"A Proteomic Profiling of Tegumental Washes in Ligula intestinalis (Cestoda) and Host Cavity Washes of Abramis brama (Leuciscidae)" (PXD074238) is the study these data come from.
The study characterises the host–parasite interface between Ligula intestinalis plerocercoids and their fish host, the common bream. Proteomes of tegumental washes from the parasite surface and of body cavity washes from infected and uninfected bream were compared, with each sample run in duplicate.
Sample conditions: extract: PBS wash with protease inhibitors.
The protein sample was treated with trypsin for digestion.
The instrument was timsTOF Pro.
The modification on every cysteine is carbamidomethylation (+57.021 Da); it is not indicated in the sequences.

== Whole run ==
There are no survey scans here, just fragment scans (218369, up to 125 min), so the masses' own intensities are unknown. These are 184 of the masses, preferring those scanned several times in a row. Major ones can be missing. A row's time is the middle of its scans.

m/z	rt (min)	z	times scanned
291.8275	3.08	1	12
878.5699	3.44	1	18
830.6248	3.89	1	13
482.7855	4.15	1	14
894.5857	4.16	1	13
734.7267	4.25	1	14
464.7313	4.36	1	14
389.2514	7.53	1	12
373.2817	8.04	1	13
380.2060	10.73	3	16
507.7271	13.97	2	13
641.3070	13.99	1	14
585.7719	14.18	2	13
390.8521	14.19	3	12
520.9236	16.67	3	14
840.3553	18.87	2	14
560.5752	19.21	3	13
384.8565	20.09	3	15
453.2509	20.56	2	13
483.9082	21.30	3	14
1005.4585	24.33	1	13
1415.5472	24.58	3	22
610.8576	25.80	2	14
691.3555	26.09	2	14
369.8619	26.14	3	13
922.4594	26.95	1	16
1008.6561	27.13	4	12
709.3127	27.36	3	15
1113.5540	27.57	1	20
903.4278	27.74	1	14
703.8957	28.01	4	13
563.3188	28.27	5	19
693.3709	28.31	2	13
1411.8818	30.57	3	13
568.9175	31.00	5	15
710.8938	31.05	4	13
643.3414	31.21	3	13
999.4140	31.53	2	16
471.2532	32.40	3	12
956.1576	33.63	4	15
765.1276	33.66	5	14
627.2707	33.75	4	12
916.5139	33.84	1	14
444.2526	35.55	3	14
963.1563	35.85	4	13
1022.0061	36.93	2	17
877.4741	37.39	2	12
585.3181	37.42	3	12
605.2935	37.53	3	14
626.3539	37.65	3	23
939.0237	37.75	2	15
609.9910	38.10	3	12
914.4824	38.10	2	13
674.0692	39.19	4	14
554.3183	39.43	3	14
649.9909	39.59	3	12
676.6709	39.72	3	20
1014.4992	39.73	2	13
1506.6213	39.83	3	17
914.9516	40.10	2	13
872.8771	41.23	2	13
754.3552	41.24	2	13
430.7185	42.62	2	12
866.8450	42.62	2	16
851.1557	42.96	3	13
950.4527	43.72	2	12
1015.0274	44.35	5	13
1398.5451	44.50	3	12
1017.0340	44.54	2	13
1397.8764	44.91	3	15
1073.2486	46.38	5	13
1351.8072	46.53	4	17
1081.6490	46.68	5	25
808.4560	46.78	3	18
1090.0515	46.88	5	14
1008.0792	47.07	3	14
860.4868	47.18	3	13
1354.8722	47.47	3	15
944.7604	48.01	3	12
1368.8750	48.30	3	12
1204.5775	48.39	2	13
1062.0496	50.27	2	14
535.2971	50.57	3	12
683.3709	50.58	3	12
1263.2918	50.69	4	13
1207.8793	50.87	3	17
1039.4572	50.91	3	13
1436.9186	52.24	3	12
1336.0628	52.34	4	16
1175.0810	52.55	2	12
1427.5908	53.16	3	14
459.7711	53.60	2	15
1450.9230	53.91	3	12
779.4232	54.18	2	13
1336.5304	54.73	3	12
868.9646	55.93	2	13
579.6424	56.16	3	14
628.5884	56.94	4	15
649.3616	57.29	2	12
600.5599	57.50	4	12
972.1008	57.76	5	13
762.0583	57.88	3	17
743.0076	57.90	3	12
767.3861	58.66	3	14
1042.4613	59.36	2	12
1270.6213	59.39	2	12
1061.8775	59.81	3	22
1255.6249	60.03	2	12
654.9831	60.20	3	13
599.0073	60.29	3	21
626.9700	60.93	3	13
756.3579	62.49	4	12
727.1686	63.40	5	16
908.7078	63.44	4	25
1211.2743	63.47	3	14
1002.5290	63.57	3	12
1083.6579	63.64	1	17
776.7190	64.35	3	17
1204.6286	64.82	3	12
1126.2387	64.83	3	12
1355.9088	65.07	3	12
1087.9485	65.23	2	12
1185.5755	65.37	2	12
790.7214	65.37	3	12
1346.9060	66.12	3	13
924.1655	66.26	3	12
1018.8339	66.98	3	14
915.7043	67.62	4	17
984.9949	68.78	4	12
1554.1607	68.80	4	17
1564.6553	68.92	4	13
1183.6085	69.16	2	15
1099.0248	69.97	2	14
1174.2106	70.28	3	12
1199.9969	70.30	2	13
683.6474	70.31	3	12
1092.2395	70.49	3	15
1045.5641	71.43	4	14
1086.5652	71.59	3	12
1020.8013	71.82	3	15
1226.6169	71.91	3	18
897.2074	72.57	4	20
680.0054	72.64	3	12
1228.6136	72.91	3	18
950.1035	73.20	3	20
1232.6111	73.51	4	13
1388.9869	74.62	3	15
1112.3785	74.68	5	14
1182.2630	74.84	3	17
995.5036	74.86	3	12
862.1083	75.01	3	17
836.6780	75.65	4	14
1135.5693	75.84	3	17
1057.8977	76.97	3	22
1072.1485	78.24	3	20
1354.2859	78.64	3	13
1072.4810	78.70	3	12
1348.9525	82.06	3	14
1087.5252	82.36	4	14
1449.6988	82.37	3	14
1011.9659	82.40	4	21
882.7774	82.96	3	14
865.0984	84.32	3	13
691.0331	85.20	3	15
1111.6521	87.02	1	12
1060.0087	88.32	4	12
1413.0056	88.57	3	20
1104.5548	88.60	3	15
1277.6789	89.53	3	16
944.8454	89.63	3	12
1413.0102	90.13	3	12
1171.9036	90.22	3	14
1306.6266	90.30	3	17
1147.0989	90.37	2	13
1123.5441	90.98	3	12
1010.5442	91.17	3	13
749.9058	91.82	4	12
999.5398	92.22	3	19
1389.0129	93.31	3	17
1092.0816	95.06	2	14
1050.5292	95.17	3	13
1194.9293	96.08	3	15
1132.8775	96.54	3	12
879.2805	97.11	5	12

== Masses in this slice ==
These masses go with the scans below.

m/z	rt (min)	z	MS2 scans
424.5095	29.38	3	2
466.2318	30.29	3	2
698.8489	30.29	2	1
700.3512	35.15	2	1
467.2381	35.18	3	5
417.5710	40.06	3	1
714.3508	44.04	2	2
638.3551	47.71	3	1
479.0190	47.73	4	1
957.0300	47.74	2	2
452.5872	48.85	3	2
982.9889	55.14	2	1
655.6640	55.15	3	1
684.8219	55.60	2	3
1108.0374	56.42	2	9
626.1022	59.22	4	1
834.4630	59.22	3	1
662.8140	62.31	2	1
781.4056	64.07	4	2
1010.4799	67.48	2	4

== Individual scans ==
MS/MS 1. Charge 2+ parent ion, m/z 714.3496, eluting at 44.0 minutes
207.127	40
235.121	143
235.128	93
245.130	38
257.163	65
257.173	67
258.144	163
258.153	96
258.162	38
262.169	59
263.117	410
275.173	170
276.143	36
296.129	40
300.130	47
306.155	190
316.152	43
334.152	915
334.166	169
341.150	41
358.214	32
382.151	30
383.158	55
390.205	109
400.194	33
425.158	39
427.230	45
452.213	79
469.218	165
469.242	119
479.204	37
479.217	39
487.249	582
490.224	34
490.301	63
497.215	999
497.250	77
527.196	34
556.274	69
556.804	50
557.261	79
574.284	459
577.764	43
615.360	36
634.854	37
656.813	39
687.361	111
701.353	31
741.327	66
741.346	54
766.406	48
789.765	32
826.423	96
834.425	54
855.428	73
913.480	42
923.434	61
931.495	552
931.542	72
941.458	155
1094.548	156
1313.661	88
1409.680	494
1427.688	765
Assignment: [Formyl]-PHAYPFLSPDQK - highly likely
Annotated peaks:
207.127	40	?
235.121	143	a2
235.128	93	?
245.130	38	PF internal
257.163	65	y2-H2O
257.173	67	?
258.144	163	y2-NH3
258.153	96	?
258.162	38	?
262.169	59	?
263.117	410	b2
275.173	170	y2
276.143	36	?
296.129	40	?
300.130	47	?
306.155	190	a3
316.152	43	?
334.152	915	b3
334.166	169	?
341.150	41	?
358.214	32	PFL internal
382.151	30	?
383.158	55	?
390.205	109	y3
400.194	33	?
425.158	39	?
427.230	45	?
452.213	79	?
469.218	165	a4
469.242	119	y4-H2O
479.204	37	b4-H2O
479.217	39	?
487.249	582	y4
490.224	34	?
490.301	63	?
497.215	999	b4
497.250	77	?
527.196	34	?
556.274	69	y5-H2O
556.804	50	?
557.261	79	y5-NH3
574.284	459	y5
577.764	43	?
615.360	36	?
634.854	37	?
656.813	39	?
687.361	111	y6
701.353	31	?
741.327	66	b6
741.346	54	?
766.406	48	?
789.765	32	?
826.423	96	?
834.425	54	y7
855.428	73	?
913.480	42	y8-H2O
923.434	61	b8-H2O
931.495	552	y8
931.542	72	?
941.458	155	b8
1094.548	156	y9
1313.661	88	?
1409.680	494	?
1427.688	765	?

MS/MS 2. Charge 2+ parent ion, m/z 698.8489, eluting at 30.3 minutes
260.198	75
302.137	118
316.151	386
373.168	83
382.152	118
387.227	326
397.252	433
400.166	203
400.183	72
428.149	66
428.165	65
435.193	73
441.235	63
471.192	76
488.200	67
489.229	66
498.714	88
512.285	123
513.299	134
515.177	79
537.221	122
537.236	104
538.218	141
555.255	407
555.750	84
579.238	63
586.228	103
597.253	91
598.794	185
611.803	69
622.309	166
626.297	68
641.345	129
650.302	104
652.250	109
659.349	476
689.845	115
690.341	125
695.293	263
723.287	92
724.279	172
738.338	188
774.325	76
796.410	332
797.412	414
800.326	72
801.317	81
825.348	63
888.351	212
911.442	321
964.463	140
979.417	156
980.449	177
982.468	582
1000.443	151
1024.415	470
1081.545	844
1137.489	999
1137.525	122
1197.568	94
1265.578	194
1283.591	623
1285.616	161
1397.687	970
Assignment: LSDVADHFDHIK - almost certain
Annotated peaks:
260.198	75	y2
302.137	118	SDV internal
316.151	386	b3
373.168	83	?
382.152	118	?
387.227	326	?
397.252	433	y3
400.166	203	?
400.183	72	?
428.149	66	?
428.165	65	?
435.193	73	?
441.235	63	?
471.192	76	?
488.200	67	?
489.229	66	?
498.714	88	?
512.285	123	y4
513.299	134	?
515.177	79	?
537.221	122	HFDH internal
537.236	104	?
538.218	141	?
555.255	407	?
555.750	84	?
579.238	63	?
586.228	103	?
597.253	91	?
598.794	185	y10 2+
611.803	69	?
622.309	166	?
626.297	68	?
641.345	129	y5-H2O
650.302	104	?
652.250	109	?
659.349	476	y5
689.845	115	precursor-H2O 2+
690.341	125	precursor-NH3 2+
695.293	263	?
723.287	92	?
724.279	172	?
738.338	188	b7
774.325	76	?
796.410	332	y6
797.412	414	?
800.326	72	?
801.317	81	?
825.348	63	?
888.351	212	?
911.442	321	y7
964.463	140	y8-H2O
979.417	156	?
980.449	177	?
982.468	582	y8
1000.443	151	b9
1024.415	470	?
1081.545	844	y9
1137.489	999	b10
1137.525	122	?
1197.568	94	?
1265.578	194	y11-H2O
1283.591	623	y11
1285.616	161	?
1397.687	970	?

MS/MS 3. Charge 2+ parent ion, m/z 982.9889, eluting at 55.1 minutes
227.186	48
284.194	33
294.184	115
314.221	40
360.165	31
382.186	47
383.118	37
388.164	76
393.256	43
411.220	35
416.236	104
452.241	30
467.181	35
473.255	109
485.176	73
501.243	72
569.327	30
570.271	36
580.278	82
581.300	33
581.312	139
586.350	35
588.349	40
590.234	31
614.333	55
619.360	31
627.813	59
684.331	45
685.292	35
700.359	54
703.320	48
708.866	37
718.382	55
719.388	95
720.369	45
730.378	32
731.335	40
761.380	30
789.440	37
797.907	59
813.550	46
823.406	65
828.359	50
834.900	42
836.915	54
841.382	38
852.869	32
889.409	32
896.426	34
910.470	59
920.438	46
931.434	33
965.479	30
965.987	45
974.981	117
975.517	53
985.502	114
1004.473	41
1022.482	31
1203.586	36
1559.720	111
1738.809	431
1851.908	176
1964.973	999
Assignment: ILGCGLNSSTMLHGMVFK - almost certain
Annotated peaks:
227.186	48	?
284.194	33	b3
294.184	115	y2
314.221	40	?
360.165	31	?
382.186	47	?
383.118	37	?
388.164	76	LGCG internal
393.256	43	y3
411.220	35	?
416.236	104	?
452.241	30	?
467.181	35	?
473.255	109	a5
485.176	73	?
501.243	72	b5
569.327	30	?
570.271	36	?
580.278	82	?
581.300	33	?
581.312	139	y5
586.350	35	?
588.349	40	?
590.234	31	?
614.333	55	b6
619.360	31	?
627.813	59	?
684.331	45	b13-NH3 2+
685.292	35	?
700.359	54	?
703.320	48	?
708.866	37	?
718.382	55	y6
719.388	95	?
720.369	45	?
730.378	32	?
731.335	40	?
761.380	30	y14 2+
789.440	37	?
797.907	59	?
813.550	46	?
823.406	65	?
828.359	50	?
834.900	42	?
836.915	54	?
841.382	38	y15 2+
852.869	32	?
889.409	32	?
896.426	34	?
910.470	59	?
920.438	46	?
931.434	33	?
965.479	30	?
965.987	45	?
974.981	117	?
975.517	53	?
985.502	114	?
1004.473	41	?
1022.482	31	?
1203.586	36	?
1559.720	111	?
1738.809	431	y16
1851.908	176	y17
1964.973	999	precursor

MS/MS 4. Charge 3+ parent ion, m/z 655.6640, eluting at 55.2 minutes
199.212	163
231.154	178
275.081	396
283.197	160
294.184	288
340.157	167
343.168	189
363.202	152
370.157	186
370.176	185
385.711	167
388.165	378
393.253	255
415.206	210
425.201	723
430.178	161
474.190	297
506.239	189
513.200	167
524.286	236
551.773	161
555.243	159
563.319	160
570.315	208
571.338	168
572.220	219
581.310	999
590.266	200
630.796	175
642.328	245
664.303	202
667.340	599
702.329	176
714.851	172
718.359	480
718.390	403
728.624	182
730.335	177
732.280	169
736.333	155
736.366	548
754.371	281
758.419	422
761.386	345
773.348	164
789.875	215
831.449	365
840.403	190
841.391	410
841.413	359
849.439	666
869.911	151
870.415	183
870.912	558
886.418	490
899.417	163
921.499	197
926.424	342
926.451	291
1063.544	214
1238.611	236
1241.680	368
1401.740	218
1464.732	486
The same neutral mass as scan 3, in a different charge state and at about the same time. Shared peaks include that scan's y2, y3, y5, y14 2+ and y15 2+.
Assignment: ILGCGLNSSTMLHGMVFK - almost certain
Annotated peaks:
199.212	163	?
231.154	178	?
275.081	396	GCG internal
283.197	160	?
294.184	288	y2
340.157	167	?
343.168	189	?
363.202	152	?
370.157	186	?
370.176	185	?
385.711	167	?
388.165	378	LGCG internal
393.253	255	y3
415.206	210	?
425.201	723	?
430.178	161	?
474.190	297	?
506.239	189	?
513.200	167	?
524.286	236	y4
551.773	161	?
555.243	159	?
563.319	160	?
570.315	208	?
571.338	168	?
572.220	219	?
581.310	999	y5
590.266	200	?
630.796	175	?
642.328	245	?
664.303	202	?
667.340	599	?
702.329	176	?
714.851	172	?
718.359	480	y6
718.390	403	?
728.624	182	?
730.335	177	?
732.280	169	?
736.333	155	?
736.366	548	?
754.371	281	?
758.419	422	?
761.386	345	y14 2+
773.348	164	?
789.875	215	?
831.449	365	y7
840.403	190	?
841.391	410	y15 2+
841.413	359	?
849.439	666	?
869.911	151	y16 2+
870.415	183	y16 2+ isotope
870.912	558	?
886.418	490	?
899.417	163	?
921.499	197	?
926.424	342	?
926.451	291	y17 2+
1063.544	214	y9
1238.611	236	?
1241.680	368	?
1401.740	218	?
1464.732	486	y13

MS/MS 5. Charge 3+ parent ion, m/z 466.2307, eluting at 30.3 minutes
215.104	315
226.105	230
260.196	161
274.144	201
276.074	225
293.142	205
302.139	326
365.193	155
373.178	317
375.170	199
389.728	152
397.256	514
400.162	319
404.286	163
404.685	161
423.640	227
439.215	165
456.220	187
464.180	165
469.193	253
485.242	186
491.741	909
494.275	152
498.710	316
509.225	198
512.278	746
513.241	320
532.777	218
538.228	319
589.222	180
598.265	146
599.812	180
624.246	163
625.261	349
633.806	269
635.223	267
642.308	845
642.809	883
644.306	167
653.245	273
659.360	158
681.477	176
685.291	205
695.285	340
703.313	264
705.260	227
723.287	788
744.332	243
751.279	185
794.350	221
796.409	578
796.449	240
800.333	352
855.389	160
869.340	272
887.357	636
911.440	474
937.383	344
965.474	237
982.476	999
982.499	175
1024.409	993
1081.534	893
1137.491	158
The same neutral mass as scan 2, at another charge and at about the same time. Shared peaks include scan 2's y2, y3, y4, y5, y6, y7, y8 and y9.
Assignment: LSDVADHFDHIK - almost certain
Annotated peaks:
215.104	315	?
226.105	230	?
260.196	161	y2
274.144	201	?
276.074	225	?
293.142	205	?
302.139	326	?
365.193	155	?
373.178	317	?
375.170	199	?
389.728	152	?
397.256	514	y3
400.162	319	DHF internal
404.286	163	?
404.685	161	?
423.640	227	?
439.215	165	?
456.220	187	y7 2+
464.180	165	?
469.193	253	?
485.242	186	?
491.741	909	y8 2+
494.275	152	y4-H2O
498.710	316	?
509.225	198	?
512.278	746	y4
513.241	320	?
532.777	218	?
538.228	319	?
589.222	180	?
598.265	146	?
599.812	180	?
624.246	163	?
625.261	349	?
633.806	269	?
635.223	267	?
642.308	845	y11 2+
642.809	883	y11 2+ isotope
644.306	167	?
653.245	273	?
659.360	158	y5
681.477	176	?
685.291	205	?
695.285	340	?
703.313	264	?
705.260	227	?
723.287	788	?
744.332	243	?
751.279	185	?
794.350	221	?
796.409	578	y6
796.449	240	?
800.333	352	?
855.389	160	?
869.340	272	?
887.357	636	?
911.440	474	y7
937.383	344	?
965.474	237	?
982.476	999	y8
982.499	175	?
1024.409	993	?
1081.534	893	y9
1137.491	158	b10

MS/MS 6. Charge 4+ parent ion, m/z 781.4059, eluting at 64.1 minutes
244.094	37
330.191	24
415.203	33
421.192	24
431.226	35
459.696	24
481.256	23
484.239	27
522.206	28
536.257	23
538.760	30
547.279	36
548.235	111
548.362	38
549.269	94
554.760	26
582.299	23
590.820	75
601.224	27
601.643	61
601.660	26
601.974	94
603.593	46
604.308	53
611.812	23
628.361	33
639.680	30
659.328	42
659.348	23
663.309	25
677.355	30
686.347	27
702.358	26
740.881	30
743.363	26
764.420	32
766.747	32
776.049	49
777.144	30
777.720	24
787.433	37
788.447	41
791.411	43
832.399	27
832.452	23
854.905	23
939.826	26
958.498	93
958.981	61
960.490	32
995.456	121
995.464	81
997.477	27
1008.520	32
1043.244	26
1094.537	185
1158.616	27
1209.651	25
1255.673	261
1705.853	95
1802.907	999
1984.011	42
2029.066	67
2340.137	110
Assignment: FCLKPGEYVIIPSTFDPHKESEFLLR - highly likely
Annotated peaks:
244.094	37	?
330.191	24	?
415.203	33	?
421.192	24	b3
431.226	35	?
459.696	24	?
481.256	23	?
484.239	27	?
522.206	28	?
536.257	23	?
538.760	30	b9-H2O 2+
547.279	36	?
548.235	111	PSTFD internal
548.362	38	y4
549.269	94	?
554.760	26	?
582.299	23	?
590.820	75	?
601.224	27	?
601.643	61	y15 3+
601.660	26	?
601.974	94	y15 3+ isotope
603.593	46	?
604.308	53	b10 2+
611.812	23	?
628.361	33	?
639.680	30	?
659.328	42	?
659.348	23	?
663.309	25	?
677.355	30	y11-NH3 2+
686.347	27	?
702.358	26	?
740.881	30	?
743.363	26	?
764.420	32	y6
766.747	32	?
776.049	49	?
777.144	30	precursor-NH3 4+
777.720	24	?
787.433	37	?
788.447	41	?
791.411	43	?
832.399	27	b7
832.452	23	?
854.905	23	?
939.826	26	?
958.498	93	y16 2+
958.981	61	?
960.490	32	?
995.456	121	?
995.464	81	b8
997.477	27	?
1008.520	32	?
1043.244	26	?
1094.537	185	b9
1158.616	27	y9
1209.651	25	?
1255.673	261	y10
1705.853	95	y14
1802.907	999	y15
1984.011	42	?
2029.066	67	y17
2340.137	110	?

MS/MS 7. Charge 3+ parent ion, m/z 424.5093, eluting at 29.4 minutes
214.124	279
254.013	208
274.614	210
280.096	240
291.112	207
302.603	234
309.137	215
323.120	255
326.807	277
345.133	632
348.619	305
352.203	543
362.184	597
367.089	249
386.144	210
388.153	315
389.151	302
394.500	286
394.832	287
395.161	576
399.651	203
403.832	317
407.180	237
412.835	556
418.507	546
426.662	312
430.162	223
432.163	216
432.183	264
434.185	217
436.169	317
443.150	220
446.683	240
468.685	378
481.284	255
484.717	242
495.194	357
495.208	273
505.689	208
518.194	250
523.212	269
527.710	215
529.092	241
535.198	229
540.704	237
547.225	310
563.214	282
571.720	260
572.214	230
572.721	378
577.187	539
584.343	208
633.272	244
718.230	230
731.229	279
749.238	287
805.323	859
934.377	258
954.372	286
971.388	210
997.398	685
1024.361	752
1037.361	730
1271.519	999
Assignment: not identified

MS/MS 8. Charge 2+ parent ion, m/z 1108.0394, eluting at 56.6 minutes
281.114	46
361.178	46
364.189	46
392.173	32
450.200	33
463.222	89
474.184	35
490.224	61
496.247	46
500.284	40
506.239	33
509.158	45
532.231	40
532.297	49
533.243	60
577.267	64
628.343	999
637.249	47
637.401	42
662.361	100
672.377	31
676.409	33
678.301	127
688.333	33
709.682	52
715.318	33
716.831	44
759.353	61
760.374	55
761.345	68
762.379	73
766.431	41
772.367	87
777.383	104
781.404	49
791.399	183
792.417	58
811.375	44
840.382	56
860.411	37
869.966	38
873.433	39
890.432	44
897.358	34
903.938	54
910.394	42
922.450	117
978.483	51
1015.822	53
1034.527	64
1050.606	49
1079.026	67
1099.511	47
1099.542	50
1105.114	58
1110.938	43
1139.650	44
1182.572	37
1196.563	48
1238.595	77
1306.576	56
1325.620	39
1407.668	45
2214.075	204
Assignment: unknown

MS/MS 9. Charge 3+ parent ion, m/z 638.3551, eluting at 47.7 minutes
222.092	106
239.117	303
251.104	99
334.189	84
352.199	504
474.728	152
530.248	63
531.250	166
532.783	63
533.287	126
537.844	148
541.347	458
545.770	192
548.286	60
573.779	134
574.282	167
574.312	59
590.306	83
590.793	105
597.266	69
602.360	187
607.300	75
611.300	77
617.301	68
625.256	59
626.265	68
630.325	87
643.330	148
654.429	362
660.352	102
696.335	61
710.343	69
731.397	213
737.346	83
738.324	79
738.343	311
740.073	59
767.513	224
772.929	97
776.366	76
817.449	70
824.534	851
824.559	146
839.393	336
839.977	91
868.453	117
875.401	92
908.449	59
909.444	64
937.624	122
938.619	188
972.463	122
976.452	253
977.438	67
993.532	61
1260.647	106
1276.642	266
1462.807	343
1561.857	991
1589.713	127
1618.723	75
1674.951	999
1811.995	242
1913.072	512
Assignment: THIVGSDEHLGILGPVIR - almost certain
Annotated peaks:
222.092	106	?
239.117	303	b2
251.104	99	?
334.189	84	b3-H2O
352.199	504	b3
474.728	152	?
530.248	63	?
531.250	166	?
532.783	63	?
533.287	126	?
537.844	148	y10 2+
541.347	458	y5
545.770	192	?
548.286	60	?
573.779	134	b11 2+
574.282	167	b11 2+ isotope
574.312	59	?
590.306	83	?
590.793	105	?
597.266	69	?
602.360	187	y11 2+
607.300	75	?
611.300	77	?
617.301	68	?
625.256	59	?
626.265	68	?
630.325	87	b12 2+
643.330	148	?
654.429	362	y6
660.352	102	?
696.335	61	?
710.343	69	b7
731.397	213	?
737.346	83	?
738.324	79	?
738.343	311	?
740.073	59	?
767.513	224	y7
772.929	97	y15-NH3 2+
776.366	76	?
817.449	70	?
824.534	851	y8
824.559	146	?
839.393	336	b8
839.977	91	?
868.453	117	?
875.401	92	?
908.449	59	?
909.444	64	?
937.624	122	y9
938.619	188	?
972.463	122	?
976.452	253	b9
977.438	67	?
993.532	61	?
1260.647	106	?
1276.642	266	?
1462.807	343	y14
1561.857	991	y15
1589.713	127	?
1618.723	75	?
1674.951	999	y16
1811.995	242	y17
1913.072	512	precursor

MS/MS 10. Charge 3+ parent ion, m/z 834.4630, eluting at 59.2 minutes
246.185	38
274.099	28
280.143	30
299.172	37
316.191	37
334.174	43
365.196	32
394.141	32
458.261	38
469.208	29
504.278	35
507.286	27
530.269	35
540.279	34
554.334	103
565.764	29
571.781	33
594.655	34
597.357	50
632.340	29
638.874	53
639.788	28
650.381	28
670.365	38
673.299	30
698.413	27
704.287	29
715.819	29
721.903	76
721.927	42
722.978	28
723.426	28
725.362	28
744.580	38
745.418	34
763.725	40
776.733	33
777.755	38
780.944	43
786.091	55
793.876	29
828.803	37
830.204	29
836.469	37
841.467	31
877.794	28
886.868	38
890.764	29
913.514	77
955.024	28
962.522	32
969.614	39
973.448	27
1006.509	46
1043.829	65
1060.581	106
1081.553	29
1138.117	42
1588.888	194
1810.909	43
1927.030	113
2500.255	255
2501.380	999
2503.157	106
Assignment: IGYLKPALLHSTFFPALQGAQTK - highly likely
Annotated peaks:
246.185	38	?
274.099	28	?
280.143	30	?
299.172	37	LQG internal
316.191	37	?
334.174	43	b3
365.196	32	?
394.141	32	?
458.261	38	?
469.208	29	?
504.278	35	y5
507.286	27	?
530.269	35	?
540.279	34	?
554.334	103	?
565.764	29	?
571.781	33	?
594.655	34	?
597.357	50	b11 2+
632.340	29	y6
638.874	53	b12-H2O 2+
639.788	28	?
650.381	28	?
670.365	38	?
673.299	30	?
698.413	27	?
704.287	29	?
715.819	29	?
721.903	76	?
721.927	42	?
722.978	28	?
723.426	28	?
725.362	28	?
744.580	38	?
745.418	34	y7
763.725	40	?
776.733	33	?
777.755	38	?
780.944	43	?
786.091	55	?
793.876	29	?
828.803	37	precursor-NH3 3+
830.204	29	?
836.469	37	?
841.467	31	?
877.794	28	?
886.868	38	?
890.764	29	?
913.514	77	y9
955.024	28	y18-H2O 2+
962.522	32	?
969.614	39	b9
973.448	27	?
1006.509	46	?
1043.829	65	?
1060.581	106	y10
1081.553	29	?
1138.117	42	?
1588.888	194	b14
1810.909	43	?
1927.030	113	y18
2500.255	255	?
2501.380	999	precursor
2503.157	106	?

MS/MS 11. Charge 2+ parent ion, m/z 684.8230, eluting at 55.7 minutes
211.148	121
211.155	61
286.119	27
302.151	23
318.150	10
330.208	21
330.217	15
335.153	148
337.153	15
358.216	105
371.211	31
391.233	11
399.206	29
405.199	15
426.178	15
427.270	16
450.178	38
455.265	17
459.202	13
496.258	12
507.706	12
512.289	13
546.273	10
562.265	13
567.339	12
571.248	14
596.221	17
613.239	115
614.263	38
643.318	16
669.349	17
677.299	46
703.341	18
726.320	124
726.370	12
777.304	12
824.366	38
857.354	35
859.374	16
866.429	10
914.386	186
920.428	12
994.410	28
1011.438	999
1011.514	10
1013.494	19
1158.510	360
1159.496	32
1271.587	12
Assignment: PLFPGMLYDCR - almost certain
Annotated peaks:
211.148	121	b2
211.155	61	?
286.119	27	PGM internal
302.151	23	FPG internal
318.150	10	?
330.208	21	?
330.217	15	a3
335.153	148	y2
337.153	15	?
358.216	105	b3
371.211	31	?
391.233	11	?
399.206	29	PGML internal
405.199	15	?
426.178	15	?
427.270	16	a4
450.178	38	y3
455.265	17	b4
459.202	13	?
496.258	12	?
507.706	12	?
512.289	13	b5
546.273	10	?
562.265	13	?
567.339	12	?
571.248	14	y9-NH3 2+
596.221	17	y4-NH3
613.239	115	y4
614.263	38	?
643.318	16	b6
669.349	17	?
677.299	46	PGMLYD internal
703.341	18	?
726.320	124	y5
726.370	12	?
777.304	12	?
824.366	38	?
857.354	35	y6
859.374	16	?
866.429	10	?
914.386	186	y7
920.428	12	?
994.410	28	y8-NH3
1011.438	999	y8
1011.514	10	?
1013.494	19	?
1158.510	360	y9
1159.496	32	?
1271.587	12	y10

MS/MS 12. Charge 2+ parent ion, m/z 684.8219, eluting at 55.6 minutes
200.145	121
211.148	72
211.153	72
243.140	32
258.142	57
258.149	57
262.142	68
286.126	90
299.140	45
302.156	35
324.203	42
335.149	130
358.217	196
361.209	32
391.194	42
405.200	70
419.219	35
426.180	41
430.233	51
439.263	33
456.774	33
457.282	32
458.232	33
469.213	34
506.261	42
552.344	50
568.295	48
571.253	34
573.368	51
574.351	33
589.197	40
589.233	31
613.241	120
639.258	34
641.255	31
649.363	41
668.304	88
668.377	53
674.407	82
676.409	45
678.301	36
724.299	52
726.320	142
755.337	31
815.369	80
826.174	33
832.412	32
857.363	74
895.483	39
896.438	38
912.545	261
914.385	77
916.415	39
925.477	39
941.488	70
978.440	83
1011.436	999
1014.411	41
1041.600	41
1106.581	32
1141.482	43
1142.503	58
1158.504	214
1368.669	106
Same precursor as scan 11 and at about the same time. Shared peaks include that scan's b3, y2, y4, y5, y6, y7, y8 and y9.
Assignment: PLFPGMLYDCR - almost certain
Annotated peaks:
200.145	121	?
211.148	72	?
211.153	72	?
243.140	32	?
258.142	57	?
258.149	57	?
262.142	68	?
286.126	90	?
299.140	45	?
302.156	35	?
324.203	42	?
335.149	130	y2
358.217	196	b3
361.209	32	?
391.194	42	?
405.200	70	?
419.219	35	?
426.180	41	?
430.233	51	?
439.263	33	?
456.774	33	?
457.282	32	?
458.232	33	?
469.213	34	?
506.261	42	?
552.344	50	?
568.295	48	?
571.253	34	?
573.368	51	?
574.351	33	?
589.197	40	?
589.233	31	?
613.241	120	y4
639.258	34	?
641.255	31	?
649.363	41	?
668.304	88	?
668.377	53	?
674.407	82	?
676.409	45	?
678.301	36	?
724.299	52	?
726.320	142	y5
755.337	31	?
815.369	80	?
826.174	33	?
832.412	32	?
857.363	74	y6
895.483	39	?
896.438	38	?
912.545	261	?
914.385	77	y7
916.415	39	?
925.477	39	?
941.488	70	?
978.440	83	?
1011.436	999	y8
1014.411	41	?
1041.600	41	?
1106.581	32	?
1141.482	43	y9-NH3
1142.503	58	?
1158.504	214	y9
1368.669	106	?

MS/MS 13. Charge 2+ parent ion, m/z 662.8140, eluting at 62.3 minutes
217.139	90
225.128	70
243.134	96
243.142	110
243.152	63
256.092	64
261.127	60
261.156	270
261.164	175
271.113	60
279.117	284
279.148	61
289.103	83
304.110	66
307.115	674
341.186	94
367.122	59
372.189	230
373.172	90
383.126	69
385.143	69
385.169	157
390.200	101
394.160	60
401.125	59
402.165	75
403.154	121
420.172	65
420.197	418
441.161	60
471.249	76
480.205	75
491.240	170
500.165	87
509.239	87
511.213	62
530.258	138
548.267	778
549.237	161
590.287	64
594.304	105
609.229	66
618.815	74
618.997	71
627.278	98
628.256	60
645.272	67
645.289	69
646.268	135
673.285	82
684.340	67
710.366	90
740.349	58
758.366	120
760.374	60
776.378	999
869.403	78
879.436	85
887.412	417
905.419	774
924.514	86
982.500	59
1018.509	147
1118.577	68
Assignment: [Formyl]-FMIELDGTENK - about even / [Formyl]-FMLELDGTENK - about even
These differ only by I and L, which have the same mass.
Annotated peaks, taking the likeliest candidate:
217.139	90	?
225.128	70	?
243.134	96	IE internal
243.142	110	?
243.152	63	?
256.092	64	?
261.127	60	?
261.156	270	y2
261.164	175	?
271.113	60	?
279.117	284	a2
279.148	61	?
289.103	83	b2-H2O
304.110	66	?
307.115	674	b2
341.186	94	?
367.122	59	?
372.189	230	y3-H2O
373.172	90	y3-NH3
383.126	69	?
385.143	69	?
385.169	157	?
390.200	101	y3
394.160	60	?
401.125	59	?
402.165	75	?
403.154	121	?
420.172	65	?
420.197	418	b3
441.161	60	?
471.249	76	?
480.205	75	?
491.240	170	y4
500.165	87	?
509.239	87	?
511.213	62	?
530.258	138	y5-H2O
548.267	778	y5
549.237	161	b4
590.287	64	?
594.304	105	?
609.229	66	?
618.815	74	?
618.997	71	?
627.278	98	?
628.256	60	?
645.272	67	?
645.289	69	y6-H2O
646.268	135	y6-NH3
673.285	82	?
684.340	67	?
710.366	90	?
740.349	58	?
758.366	120	y7-H2O
760.374	60	?
776.378	999	y7
869.403	78	?
879.436	85	?
887.412	417	y8-H2O
905.419	774	y8
924.514	86	?
982.500	59	?
1018.509	147	y9
1118.577	68	?

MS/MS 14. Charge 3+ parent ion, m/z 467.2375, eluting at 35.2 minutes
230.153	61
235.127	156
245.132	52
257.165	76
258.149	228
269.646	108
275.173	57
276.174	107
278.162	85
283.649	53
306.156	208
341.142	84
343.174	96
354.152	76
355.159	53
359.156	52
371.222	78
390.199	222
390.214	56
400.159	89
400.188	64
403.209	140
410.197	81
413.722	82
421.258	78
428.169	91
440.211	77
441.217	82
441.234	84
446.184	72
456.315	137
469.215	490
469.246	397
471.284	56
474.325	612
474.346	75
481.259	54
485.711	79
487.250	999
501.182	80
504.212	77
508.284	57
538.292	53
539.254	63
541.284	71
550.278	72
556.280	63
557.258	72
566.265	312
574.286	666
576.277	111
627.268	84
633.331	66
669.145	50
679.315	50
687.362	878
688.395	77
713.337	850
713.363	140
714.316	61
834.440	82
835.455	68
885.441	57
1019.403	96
Compared with scan 1, this peptide measures about 27.99 Da lighter. Recurring here: that scan's y2, y3, y4, y5, y6 and y7. Moved by the same mass: scan 1's b3 to 306.156, b4 to 469.215, b6 to 713.337.
Assignment: PHAYPFLSPDQK - almost certain
Annotated peaks:
230.153	61	?
235.127	156	y4-H2O 2+
245.132	52	?
257.165	76	?
258.149	228	y2-NH3
269.646	108	?
275.173	57	y2
276.174	107	?
278.162	85	a3
283.649	53	?
306.156	208	b3
341.142	84	?
343.174	96	?
354.152	76	?
355.159	53	?
359.156	52	?
371.222	78	?
390.199	222	y3
390.214	56	?
400.159	89	?
400.188	64	?
403.209	140	?
410.197	81	?
413.722	82	b7 2+
421.258	78	?
428.169	91	?
440.211	77	?
441.217	82	?
441.234	84	?
446.184	72	?
456.315	137	?
469.215	490	b4
469.246	397	y4-H2O
471.284	56	?
474.325	612	?
474.346	75	?
481.259	54	?
485.711	79	?
487.250	999	y4
501.182	80	?
504.212	77	?
508.284	57	?
538.292	53	?
539.254	63	?
541.284	71	?
550.278	72	?
556.280	63	y5-H2O
557.258	72	y5-NH3
566.265	312	b5
574.286	666	y5
576.277	111	?
627.268	84	?
633.331	66	?
669.145	50	?
679.315	50	?
687.362	878	y6
688.395	77	?
713.337	850	b6
713.363	140	?
714.316	61	?
834.440	82	y7
835.455	68	?
885.441	57	?
1019.403	96	?

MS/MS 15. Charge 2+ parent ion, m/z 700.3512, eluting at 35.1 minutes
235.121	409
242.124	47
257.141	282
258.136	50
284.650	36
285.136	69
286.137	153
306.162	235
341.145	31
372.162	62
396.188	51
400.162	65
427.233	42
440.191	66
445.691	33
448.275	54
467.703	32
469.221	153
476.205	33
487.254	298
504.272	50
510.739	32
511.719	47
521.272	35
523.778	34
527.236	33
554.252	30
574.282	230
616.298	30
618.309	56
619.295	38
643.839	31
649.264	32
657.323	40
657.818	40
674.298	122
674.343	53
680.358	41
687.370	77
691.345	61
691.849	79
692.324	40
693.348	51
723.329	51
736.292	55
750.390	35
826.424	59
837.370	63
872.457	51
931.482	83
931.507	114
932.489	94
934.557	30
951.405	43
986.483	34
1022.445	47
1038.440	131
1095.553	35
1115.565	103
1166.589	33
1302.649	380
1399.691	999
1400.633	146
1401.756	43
The same neutral mass as scan 14, at another charge and at about the same time. Recurring here: that scan's b3, b4, y4, y5 and y6.
Assignment: PHAYPFLSPDQK - almost certain
Annotated peaks:
235.121	409	b2
242.124	47	?
257.141	282	?
258.136	50	?
284.650	36	?
285.136	69	?
286.137	153	?
306.162	235	b3
341.145	31	PDQ internal
372.162	62	?
396.188	51	?
400.162	65	?
427.233	42	?
440.191	66	?
445.691	33	?
448.275	54	?
467.703	32	?
469.221	153	b4
476.205	33	?
487.254	298	y4
504.272	50	?
510.739	32	?
511.719	47	?
521.272	35	?
523.778	34	?
527.236	33	?
554.252	30	?
574.282	230	y5
616.298	30	?
618.309	56	?
619.295	38	?
643.839	31	?
649.264	32	?
657.323	40	PFLSPD internal
657.818	40	?
674.298	122	?
674.343	53	?
680.358	41	?
687.370	77	y6
691.345	61	precursor-H2O 2+
691.849	79	precursor-NH3 2+
692.324	40	?
693.348	51	?
723.329	51	?
736.292	55	?
750.390	35	?
826.424	59	b7
837.370	63	?
872.457	51	?
931.482	83	y8
931.507	114	?
932.489	94	y8 isotope
934.557	30	?
951.405	43	?
986.483	34	?
1022.445	47	?
1038.440	131	?
1095.553	35	?
1115.565	103	?
1166.589	33	?
1302.649	380	y11
1399.691	999	?
1400.633	146	?
1401.756	43	?

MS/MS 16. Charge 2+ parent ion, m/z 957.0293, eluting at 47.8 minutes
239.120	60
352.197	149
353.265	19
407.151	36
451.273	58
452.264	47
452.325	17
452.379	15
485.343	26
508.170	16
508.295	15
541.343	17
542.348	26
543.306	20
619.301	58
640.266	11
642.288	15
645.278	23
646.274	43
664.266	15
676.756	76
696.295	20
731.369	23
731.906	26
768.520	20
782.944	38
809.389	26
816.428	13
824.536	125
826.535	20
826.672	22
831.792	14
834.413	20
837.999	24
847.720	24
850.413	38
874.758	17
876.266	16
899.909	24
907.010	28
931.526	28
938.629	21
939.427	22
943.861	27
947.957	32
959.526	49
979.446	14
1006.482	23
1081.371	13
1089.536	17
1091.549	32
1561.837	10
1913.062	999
The same neutral mass as scan 9, in a different charge state and at about the same time. Recurring here: that scan's b3, y5 and y8.
Assignment: THIVGSDEHLGILGPVIR - highly likely
Annotated peaks:
239.120	60	?
352.197	149	b3
353.265	19	?
407.151	36	?
451.273	58	b4
452.264	47	?
452.325	17	?
452.379	15	?
485.343	26	?
508.170	16	?
508.295	15	b5
541.343	17	y5
542.348	26	?
543.306	20	?
619.301	58	?
640.266	11	?
642.288	15	?
645.278	23	?
646.274	43	?
664.266	15	?
676.756	76	?
696.295	20	?
731.369	23	?
731.906	26	y14 2+
768.520	20	?
782.944	38	?
809.389	26	?
816.428	13	?
824.536	125	y8
826.535	20	?
826.672	22	?
831.792	14	?
834.413	20	?
837.999	24	?
847.720	24	?
850.413	38	?
874.758	17	?
876.266	16	?
899.909	24	?
907.010	28	?
931.526	28	?
938.629	21	?
939.427	22	?
943.861	27	?
947.957	32	?
959.526	49	?
979.446	14	?
1006.482	23	?
1081.371	13	?
1089.536	17	b10
1091.549	32	?
1561.837	10	?
1913.062	999	precursor

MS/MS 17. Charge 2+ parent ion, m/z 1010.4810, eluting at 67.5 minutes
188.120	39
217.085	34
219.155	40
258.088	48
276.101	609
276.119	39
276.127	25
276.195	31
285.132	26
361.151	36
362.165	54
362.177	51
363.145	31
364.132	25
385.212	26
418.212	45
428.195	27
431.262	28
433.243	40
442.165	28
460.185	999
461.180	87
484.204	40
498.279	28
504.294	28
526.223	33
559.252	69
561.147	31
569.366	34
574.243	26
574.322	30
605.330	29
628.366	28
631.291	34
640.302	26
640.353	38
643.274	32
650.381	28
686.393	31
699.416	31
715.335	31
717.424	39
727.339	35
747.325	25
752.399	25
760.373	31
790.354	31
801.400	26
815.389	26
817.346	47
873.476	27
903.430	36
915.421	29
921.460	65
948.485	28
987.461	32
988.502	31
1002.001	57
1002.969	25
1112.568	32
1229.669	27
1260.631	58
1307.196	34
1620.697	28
Assignment: FVDVLGLEDESLSGVPSPC - highly likely
Annotated peaks:
188.120	39	?
217.085	34	?
219.155	40	?
258.088	48	y2-H2O
276.101	609	y2
276.119	39	?
276.127	25	?
276.195	31	?
285.132	26	?
361.151	36	?
362.165	54	b3
362.177	51	?
363.145	31	?
364.132	25	?
385.212	26	?
418.212	45	?
428.195	27	?
431.262	28	?
433.243	40	?
442.165	28	?
460.185	999	y4
461.180	87	?
484.204	40	?
498.279	28	?
504.294	28	?
526.223	33	?
559.252	69	y5
561.147	31	?
569.366	34	?
574.243	26	?
574.322	30	b5
605.330	29	?
628.366	28	?
631.291	34	?
640.302	26	?
640.353	38	?
643.274	32	?
650.381	28	?
686.393	31	?
699.416	31	?
715.335	31	?
717.424	39	?
727.339	35	?
747.325	25	?
752.399	25	?
760.373	31	?
790.354	31	?
801.400	26	?
815.389	26	?
817.346	47	?
873.476	27	b8
903.430	36	y9
915.421	29	?
921.460	65	?
948.485	28	?
987.461	32	?
988.502	31	b9
1002.001	57	?
1002.969	25	?
1112.568	32	?
1229.669	27	?
1260.631	58	?
1307.196	34	?
1620.697	28	?

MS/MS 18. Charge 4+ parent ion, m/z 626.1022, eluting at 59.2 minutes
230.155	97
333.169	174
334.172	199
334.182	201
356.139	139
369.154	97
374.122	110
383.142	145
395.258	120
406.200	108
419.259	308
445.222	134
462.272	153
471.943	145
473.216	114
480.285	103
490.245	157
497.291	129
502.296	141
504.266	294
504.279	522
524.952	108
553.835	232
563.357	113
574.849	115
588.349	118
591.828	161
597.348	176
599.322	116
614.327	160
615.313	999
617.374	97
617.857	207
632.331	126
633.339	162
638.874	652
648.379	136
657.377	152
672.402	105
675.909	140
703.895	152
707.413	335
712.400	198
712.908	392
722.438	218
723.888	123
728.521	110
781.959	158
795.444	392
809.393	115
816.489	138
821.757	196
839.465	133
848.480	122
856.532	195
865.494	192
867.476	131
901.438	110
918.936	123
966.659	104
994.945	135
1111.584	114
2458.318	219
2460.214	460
Same neutral mass as scan 10, in a different charge state and at about the same time. Shared peaks include scan 10's b3, b11 2+, y5 and y6.
Assignment: IGYLKPALLHSTFFPALQGAQTK - highly likely
Annotated peaks:
230.155	97	?
333.169	174	?
334.172	199	b3
334.182	201	?
356.139	139	?
369.154	97	?
374.122	110	?
383.142	145	?
395.258	120	?
406.200	108	?
419.259	308	?
445.222	134	?
462.272	153	?
471.943	145	?
473.216	114	?
480.285	103	?
490.245	157	?
497.291	129	?
502.296	141	YLKP internal
504.266	294	?
504.279	522	y5
524.952	108	?
553.835	232	b10 2+
563.357	113	?
574.849	115	?
588.349	118	b11-H2O 2+
591.828	161	?
597.348	176	b11 2+
599.322	116	?
614.327	160	y6-H2O
615.313	999	y6-NH3
617.374	97	?
617.857	207	?
632.331	126	y6
633.339	162	?
638.874	652	b12-H2O 2+
648.379	136	?
657.377	152	?
672.402	105	b6
675.909	140	?
703.895	152	?
707.413	335	?
712.400	198	b13-H2O 2+
712.908	392	?
722.438	218	?
723.888	123	?
728.521	110	?
781.959	158	?
795.444	392	?
809.393	115	?
816.489	138	?
821.757	196	?
839.465	133	?
848.480	122	?
856.532	195	b8
865.494	192	?
867.476	131	?
901.438	110	?
918.936	123	?
966.659	104	?
994.945	135	?
1111.584	114	?
2458.318	219	?
2460.214	460	?

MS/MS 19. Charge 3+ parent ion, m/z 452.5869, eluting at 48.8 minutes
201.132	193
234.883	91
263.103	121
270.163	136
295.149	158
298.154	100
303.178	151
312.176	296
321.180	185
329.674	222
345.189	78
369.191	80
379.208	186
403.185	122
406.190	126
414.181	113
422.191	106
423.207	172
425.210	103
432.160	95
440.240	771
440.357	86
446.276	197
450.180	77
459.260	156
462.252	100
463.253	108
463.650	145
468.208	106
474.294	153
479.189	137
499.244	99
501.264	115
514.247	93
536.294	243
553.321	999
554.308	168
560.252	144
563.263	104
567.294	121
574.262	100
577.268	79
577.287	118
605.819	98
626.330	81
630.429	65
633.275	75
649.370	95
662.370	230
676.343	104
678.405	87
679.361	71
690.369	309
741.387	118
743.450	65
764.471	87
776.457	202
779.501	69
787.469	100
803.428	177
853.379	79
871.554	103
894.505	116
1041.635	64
Assignment: KWFDLIIQHR - almost certain
Annotated peaks:
201.132	193	?
234.883	91	?
263.103	121	?
270.163	136	?
295.149	158	y2-NH3
298.154	100	b2-NH3
303.178	151	?
312.176	296	y2
321.180	185	?
329.674	222	?
345.189	78	?
369.191	80	?
379.208	186	IQH internal
403.185	122	?
406.190	126	?
414.181	113	?
422.191	106	?
423.207	172	y3-NH3
425.210	103	?
432.160	95	?
440.240	771	y3
440.357	86	?
446.276	197	?
450.180	77	?
459.260	156	?
462.252	100	b3
463.253	108	?
463.650	145	?
468.208	106	?
474.294	153	?
479.189	137	?
499.244	99	?
501.264	115	?
514.247	93	?
536.294	243	y4-NH3
553.321	999	y4
554.308	168	?
560.252	144	b4-NH3
563.263	104	?
567.294	121	?
574.262	100	?
577.268	79	b4
577.287	118	?
605.819	98	y9-NH3 2+
626.330	81	?
630.429	65	?
633.275	75	?
649.370	95	y5-NH3
662.370	230	a5
676.343	104	?
678.405	87	?
679.361	71	?
690.369	309	b5
741.387	118	?
743.450	65	?
764.471	87	?
776.457	202	?
779.501	69	y6
787.469	100	?
803.428	177	?
853.379	79	?
871.554	103	?
894.505	116	y7
1041.635	64	?

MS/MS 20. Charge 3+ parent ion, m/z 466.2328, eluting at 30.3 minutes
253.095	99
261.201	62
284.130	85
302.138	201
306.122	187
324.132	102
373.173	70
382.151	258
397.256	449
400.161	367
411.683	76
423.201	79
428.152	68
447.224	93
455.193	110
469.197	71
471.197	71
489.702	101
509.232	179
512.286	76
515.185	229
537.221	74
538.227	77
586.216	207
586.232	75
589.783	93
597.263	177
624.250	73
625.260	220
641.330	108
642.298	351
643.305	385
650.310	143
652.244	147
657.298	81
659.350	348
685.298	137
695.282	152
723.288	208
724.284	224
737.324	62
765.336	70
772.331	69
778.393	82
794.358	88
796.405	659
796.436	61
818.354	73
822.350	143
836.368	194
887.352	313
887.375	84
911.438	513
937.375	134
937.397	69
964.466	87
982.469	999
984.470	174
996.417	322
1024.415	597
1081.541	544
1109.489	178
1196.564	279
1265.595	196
Same precursor as scan 5 and at about the same time. Recurring here: scan 5's y3, y4, y5, y6, y7, y8, y9 and y11 2+.
Assignment: LSDVADHFDHIK - almost certain
Annotated peaks:
253.095	99	?
261.201	62	?
284.130	85	?
302.138	201	?
306.122	187	?
324.132	102	ADH internal
373.173	70	SDVA internal
382.151	258	?
397.256	449	y3
400.161	367	DHF internal
411.683	76	?
423.201	79	VADH internal
428.152	68	?
447.224	93	y7-H2O 2+
455.193	110	?
469.197	71	?
471.197	71	ADHF internal
489.702	101	?
509.232	179	?
512.286	76	y4
515.185	229	DHFD internal
537.221	74	HFDH internal
538.227	77	?
586.216	207	?
586.232	75	?
589.783	93	y10-H2O 2+
597.263	177	?
624.250	73	?
625.260	220	?
641.330	108	y5-H2O
642.298	351	y11 2+
643.305	385	?
650.310	143	?
652.244	147	?
657.298	81	?
659.350	348	y5
685.298	137	?
695.282	152	?
723.288	208	?
724.284	224	?
737.324	62	?
765.336	70	?
772.331	69	?
778.393	82	y6-H2O
794.358	88	?
796.405	659	y6
796.436	61	?
818.354	73	?
822.350	143	?
836.368	194	?
887.352	313	?
887.375	84	?
911.438	513	y7
937.375	134	?
937.397	69	?
964.466	87	y8-H2O
982.469	999	y8
984.470	174	?
996.417	322	?
1024.415	597	?
1081.541	544	y9
1109.489	178	?
1196.564	279	y10
1265.595	196	y11-H2O

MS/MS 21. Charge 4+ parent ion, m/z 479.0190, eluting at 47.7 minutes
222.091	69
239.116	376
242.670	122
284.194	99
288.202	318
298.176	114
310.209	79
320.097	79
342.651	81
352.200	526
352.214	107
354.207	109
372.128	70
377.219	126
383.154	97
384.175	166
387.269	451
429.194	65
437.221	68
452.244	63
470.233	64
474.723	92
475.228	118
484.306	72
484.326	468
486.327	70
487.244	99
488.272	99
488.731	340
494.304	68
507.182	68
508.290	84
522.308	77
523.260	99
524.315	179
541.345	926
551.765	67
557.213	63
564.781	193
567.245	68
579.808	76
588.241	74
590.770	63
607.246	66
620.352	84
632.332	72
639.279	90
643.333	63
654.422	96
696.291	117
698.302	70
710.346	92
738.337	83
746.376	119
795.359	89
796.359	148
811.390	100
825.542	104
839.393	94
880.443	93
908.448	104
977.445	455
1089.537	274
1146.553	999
The same neutral mass as scan 16, in a different charge state and at about the same time. Recurring here: that scan's b3, b5, b10 and y5.
Assignment: THIVGSDEHLGILGPVIR - almost certain
Annotated peaks:
222.091	69	?
239.116	376	b2
242.670	122	y4 2+
284.194	99	?
288.202	318	y2
298.176	114	?
310.209	79	?
320.097	79	?
342.651	81	?
352.200	526	b3
352.214	107	?
354.207	109	?
372.128	70	?
377.219	126	?
383.154	97	?
384.175	166	?
387.269	451	y3
429.194	65	?
437.221	68	?
452.244	63	?
470.233	64	?
474.723	92	?
475.228	118	?
484.306	72	?
484.326	468	y4
486.327	70	?
487.244	99	?
488.272	99	y14 3+
488.731	340	b9 2+
494.304	68	?
507.182	68	?
508.290	84	b5
522.308	77	?
523.260	99	?
524.315	179	y5-NH3
541.345	926	y5
551.765	67	?
557.213	63	?
564.781	193	b11-H2O 2+
567.245	68	?
579.808	76	?
588.241	74	?
590.770	63	?
607.246	66	?
620.352	84	?
632.332	72	?
639.279	90	?
643.333	63	?
654.422	96	y6
696.291	117	?
698.302	70	?
710.346	92	b7
738.337	83	?
746.376	119	?
795.359	89	?
796.359	148	?
811.390	100	?
825.542	104	?
839.393	94	b8
880.443	93	?
908.448	104	?
977.445	455	?
1089.537	274	b10
1146.553	999	b11

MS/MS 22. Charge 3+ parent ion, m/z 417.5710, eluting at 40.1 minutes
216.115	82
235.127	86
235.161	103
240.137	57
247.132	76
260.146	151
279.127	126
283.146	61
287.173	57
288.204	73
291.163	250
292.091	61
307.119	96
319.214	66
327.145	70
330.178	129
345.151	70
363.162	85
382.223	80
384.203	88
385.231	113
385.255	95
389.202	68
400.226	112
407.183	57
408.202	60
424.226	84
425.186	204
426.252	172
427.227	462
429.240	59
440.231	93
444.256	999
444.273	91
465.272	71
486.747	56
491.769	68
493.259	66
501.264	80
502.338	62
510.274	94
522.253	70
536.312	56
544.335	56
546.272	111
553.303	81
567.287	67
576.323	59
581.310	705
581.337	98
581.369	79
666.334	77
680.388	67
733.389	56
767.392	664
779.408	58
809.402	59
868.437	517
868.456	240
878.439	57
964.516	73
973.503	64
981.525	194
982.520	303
Assignment: VGIITWHPTAR - almost certain
Annotated peaks:
216.115	82	?
235.127	86	?
235.161	103	?
240.137	57	?
247.132	76	?
260.146	151	?
279.127	126	?
283.146	61	?
287.173	57	?
288.204	73	?
291.163	250	y5 2+
292.091	61	?
307.119	96	?
319.214	66	?
327.145	70	?
330.178	129	y3-NH3
345.151	70	?
363.162	85	?
382.223	80	?
384.203	88	y6 2+
385.231	113	?
385.255	95	?
389.202	68	?
400.226	112	?
407.183	57	?
408.202	60	?
424.226	84	?
425.186	204	?
426.252	172	y4-H2O
427.227	462	y4-NH3
429.240	59	?
440.231	93	?
444.256	999	y4
444.273	91	?
465.272	71	?
486.747	56	?
491.769	68	?
493.259	66	?
501.264	80	?
502.338	62	?
510.274	94	?
522.253	70	?
536.312	56	?
544.335	56	?
546.272	111	?
553.303	81	?
567.287	67	?
576.323	59	y10 2+
581.310	705	y5
581.337	98	?
581.369	79	?
666.334	77	?
680.388	67	?
733.389	56	?
767.392	664	y6
779.408	58	?
809.402	59	?
868.437	517	y7
868.456	240	?
878.439	57	?
964.516	73	y8-NH3
973.503	64	?
981.525	194	y8
982.520	303	?

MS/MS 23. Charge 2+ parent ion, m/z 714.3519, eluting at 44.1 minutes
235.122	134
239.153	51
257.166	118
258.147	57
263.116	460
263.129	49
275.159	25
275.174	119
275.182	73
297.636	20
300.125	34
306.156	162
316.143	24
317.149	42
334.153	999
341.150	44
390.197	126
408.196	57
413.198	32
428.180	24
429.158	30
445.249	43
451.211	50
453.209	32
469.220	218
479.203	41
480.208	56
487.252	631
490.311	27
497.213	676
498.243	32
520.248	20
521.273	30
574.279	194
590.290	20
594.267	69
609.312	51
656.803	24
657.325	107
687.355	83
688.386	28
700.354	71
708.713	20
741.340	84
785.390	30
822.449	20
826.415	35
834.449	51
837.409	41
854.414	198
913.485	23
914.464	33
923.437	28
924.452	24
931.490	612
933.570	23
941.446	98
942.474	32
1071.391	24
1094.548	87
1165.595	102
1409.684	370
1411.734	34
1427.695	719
The same precursor as scan 1 and at about the same time. Recurring here: scan 1's b8, y2, y3, y4, y5, y6, y8 and y9.
Assignment: [Formyl]-PHAYPFLSPDQK - more likely than not
Annotated peaks:
235.122	134	a2
239.153	51	?
257.166	118	?
258.147	57	y2-NH3
263.116	460	b2
263.129	49	?
275.159	25	?
275.174	119	y2
275.182	73	?
297.636	20	?
300.125	34	?
306.156	162	a3
316.143	24	b3-H2O
317.149	42	?
334.153	999	b3
341.150	44	?
390.197	126	y3
408.196	57	?
413.198	32	?
428.180	24	SPDQ internal
429.158	30	?
445.249	43	?
451.211	50	?
453.209	32	?
469.220	218	a4
479.203	41	b4-H2O
480.208	56	?
487.252	631	y4
490.311	27	?
497.213	676	b4
498.243	32	?
520.248	20	?
521.273	30	YPFL internal
574.279	194	y5
590.290	20	?
594.267	69	b5
609.312	51	?
656.803	24	?
657.325	107	PFLSPD internal
687.355	83	y6
688.386	28	?
700.354	71	?
708.713	20	?
741.340	84	b6
785.390	30	?
822.449	20	?
826.415	35	?
834.449	51	y7
837.409	41	?
854.414	198	b7
913.485	23	y8-H2O
914.464	33	y8-NH3
923.437	28	b8-H2O
924.452	24	?
931.490	612	y8
933.570	23	?
941.446	98	b8
942.474	32	?
1071.391	24	?
1094.548	87	y9
1165.595	102	y10
1409.684	370	?
1411.734	34	?
1427.695	719	precursor

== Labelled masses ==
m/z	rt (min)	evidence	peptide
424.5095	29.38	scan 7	no label
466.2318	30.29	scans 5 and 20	LSDVADHFDHIK
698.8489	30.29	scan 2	LSDVADHFDHIK
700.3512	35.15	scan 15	PHAYPFLSPDQK
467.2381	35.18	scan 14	PHAYPFLSPDQK
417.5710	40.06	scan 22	VGIITWHPTAR
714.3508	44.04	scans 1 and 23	[Formyl]-PHAYPFLSPDQK
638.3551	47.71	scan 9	THIVGSDEHLGILGPVIR
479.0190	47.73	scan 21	THIVGSDEHLGILGPVIR
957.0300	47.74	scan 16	THIVGSDEHLGILGPVIR
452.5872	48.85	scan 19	KWFDLIIQHR
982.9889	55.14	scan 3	ILGCGLNSSTMLHGMVFK
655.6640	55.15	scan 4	ILGCGLNSSTMLHGMVFK
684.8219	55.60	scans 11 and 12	PLFPGMLYDCR
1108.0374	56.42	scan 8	no label
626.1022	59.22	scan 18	IGYLKPALLHSTFFPALQGAQTK
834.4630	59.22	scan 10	IGYLKPALLHSTFFPALQGAQTK
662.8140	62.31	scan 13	[Formyl]-FMIELDGTENK (I or L uncertain)
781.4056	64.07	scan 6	FCLKPGEYVIIPSTFDPHKESEFLLR
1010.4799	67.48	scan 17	FVDVLGLEDESLSGVPSPC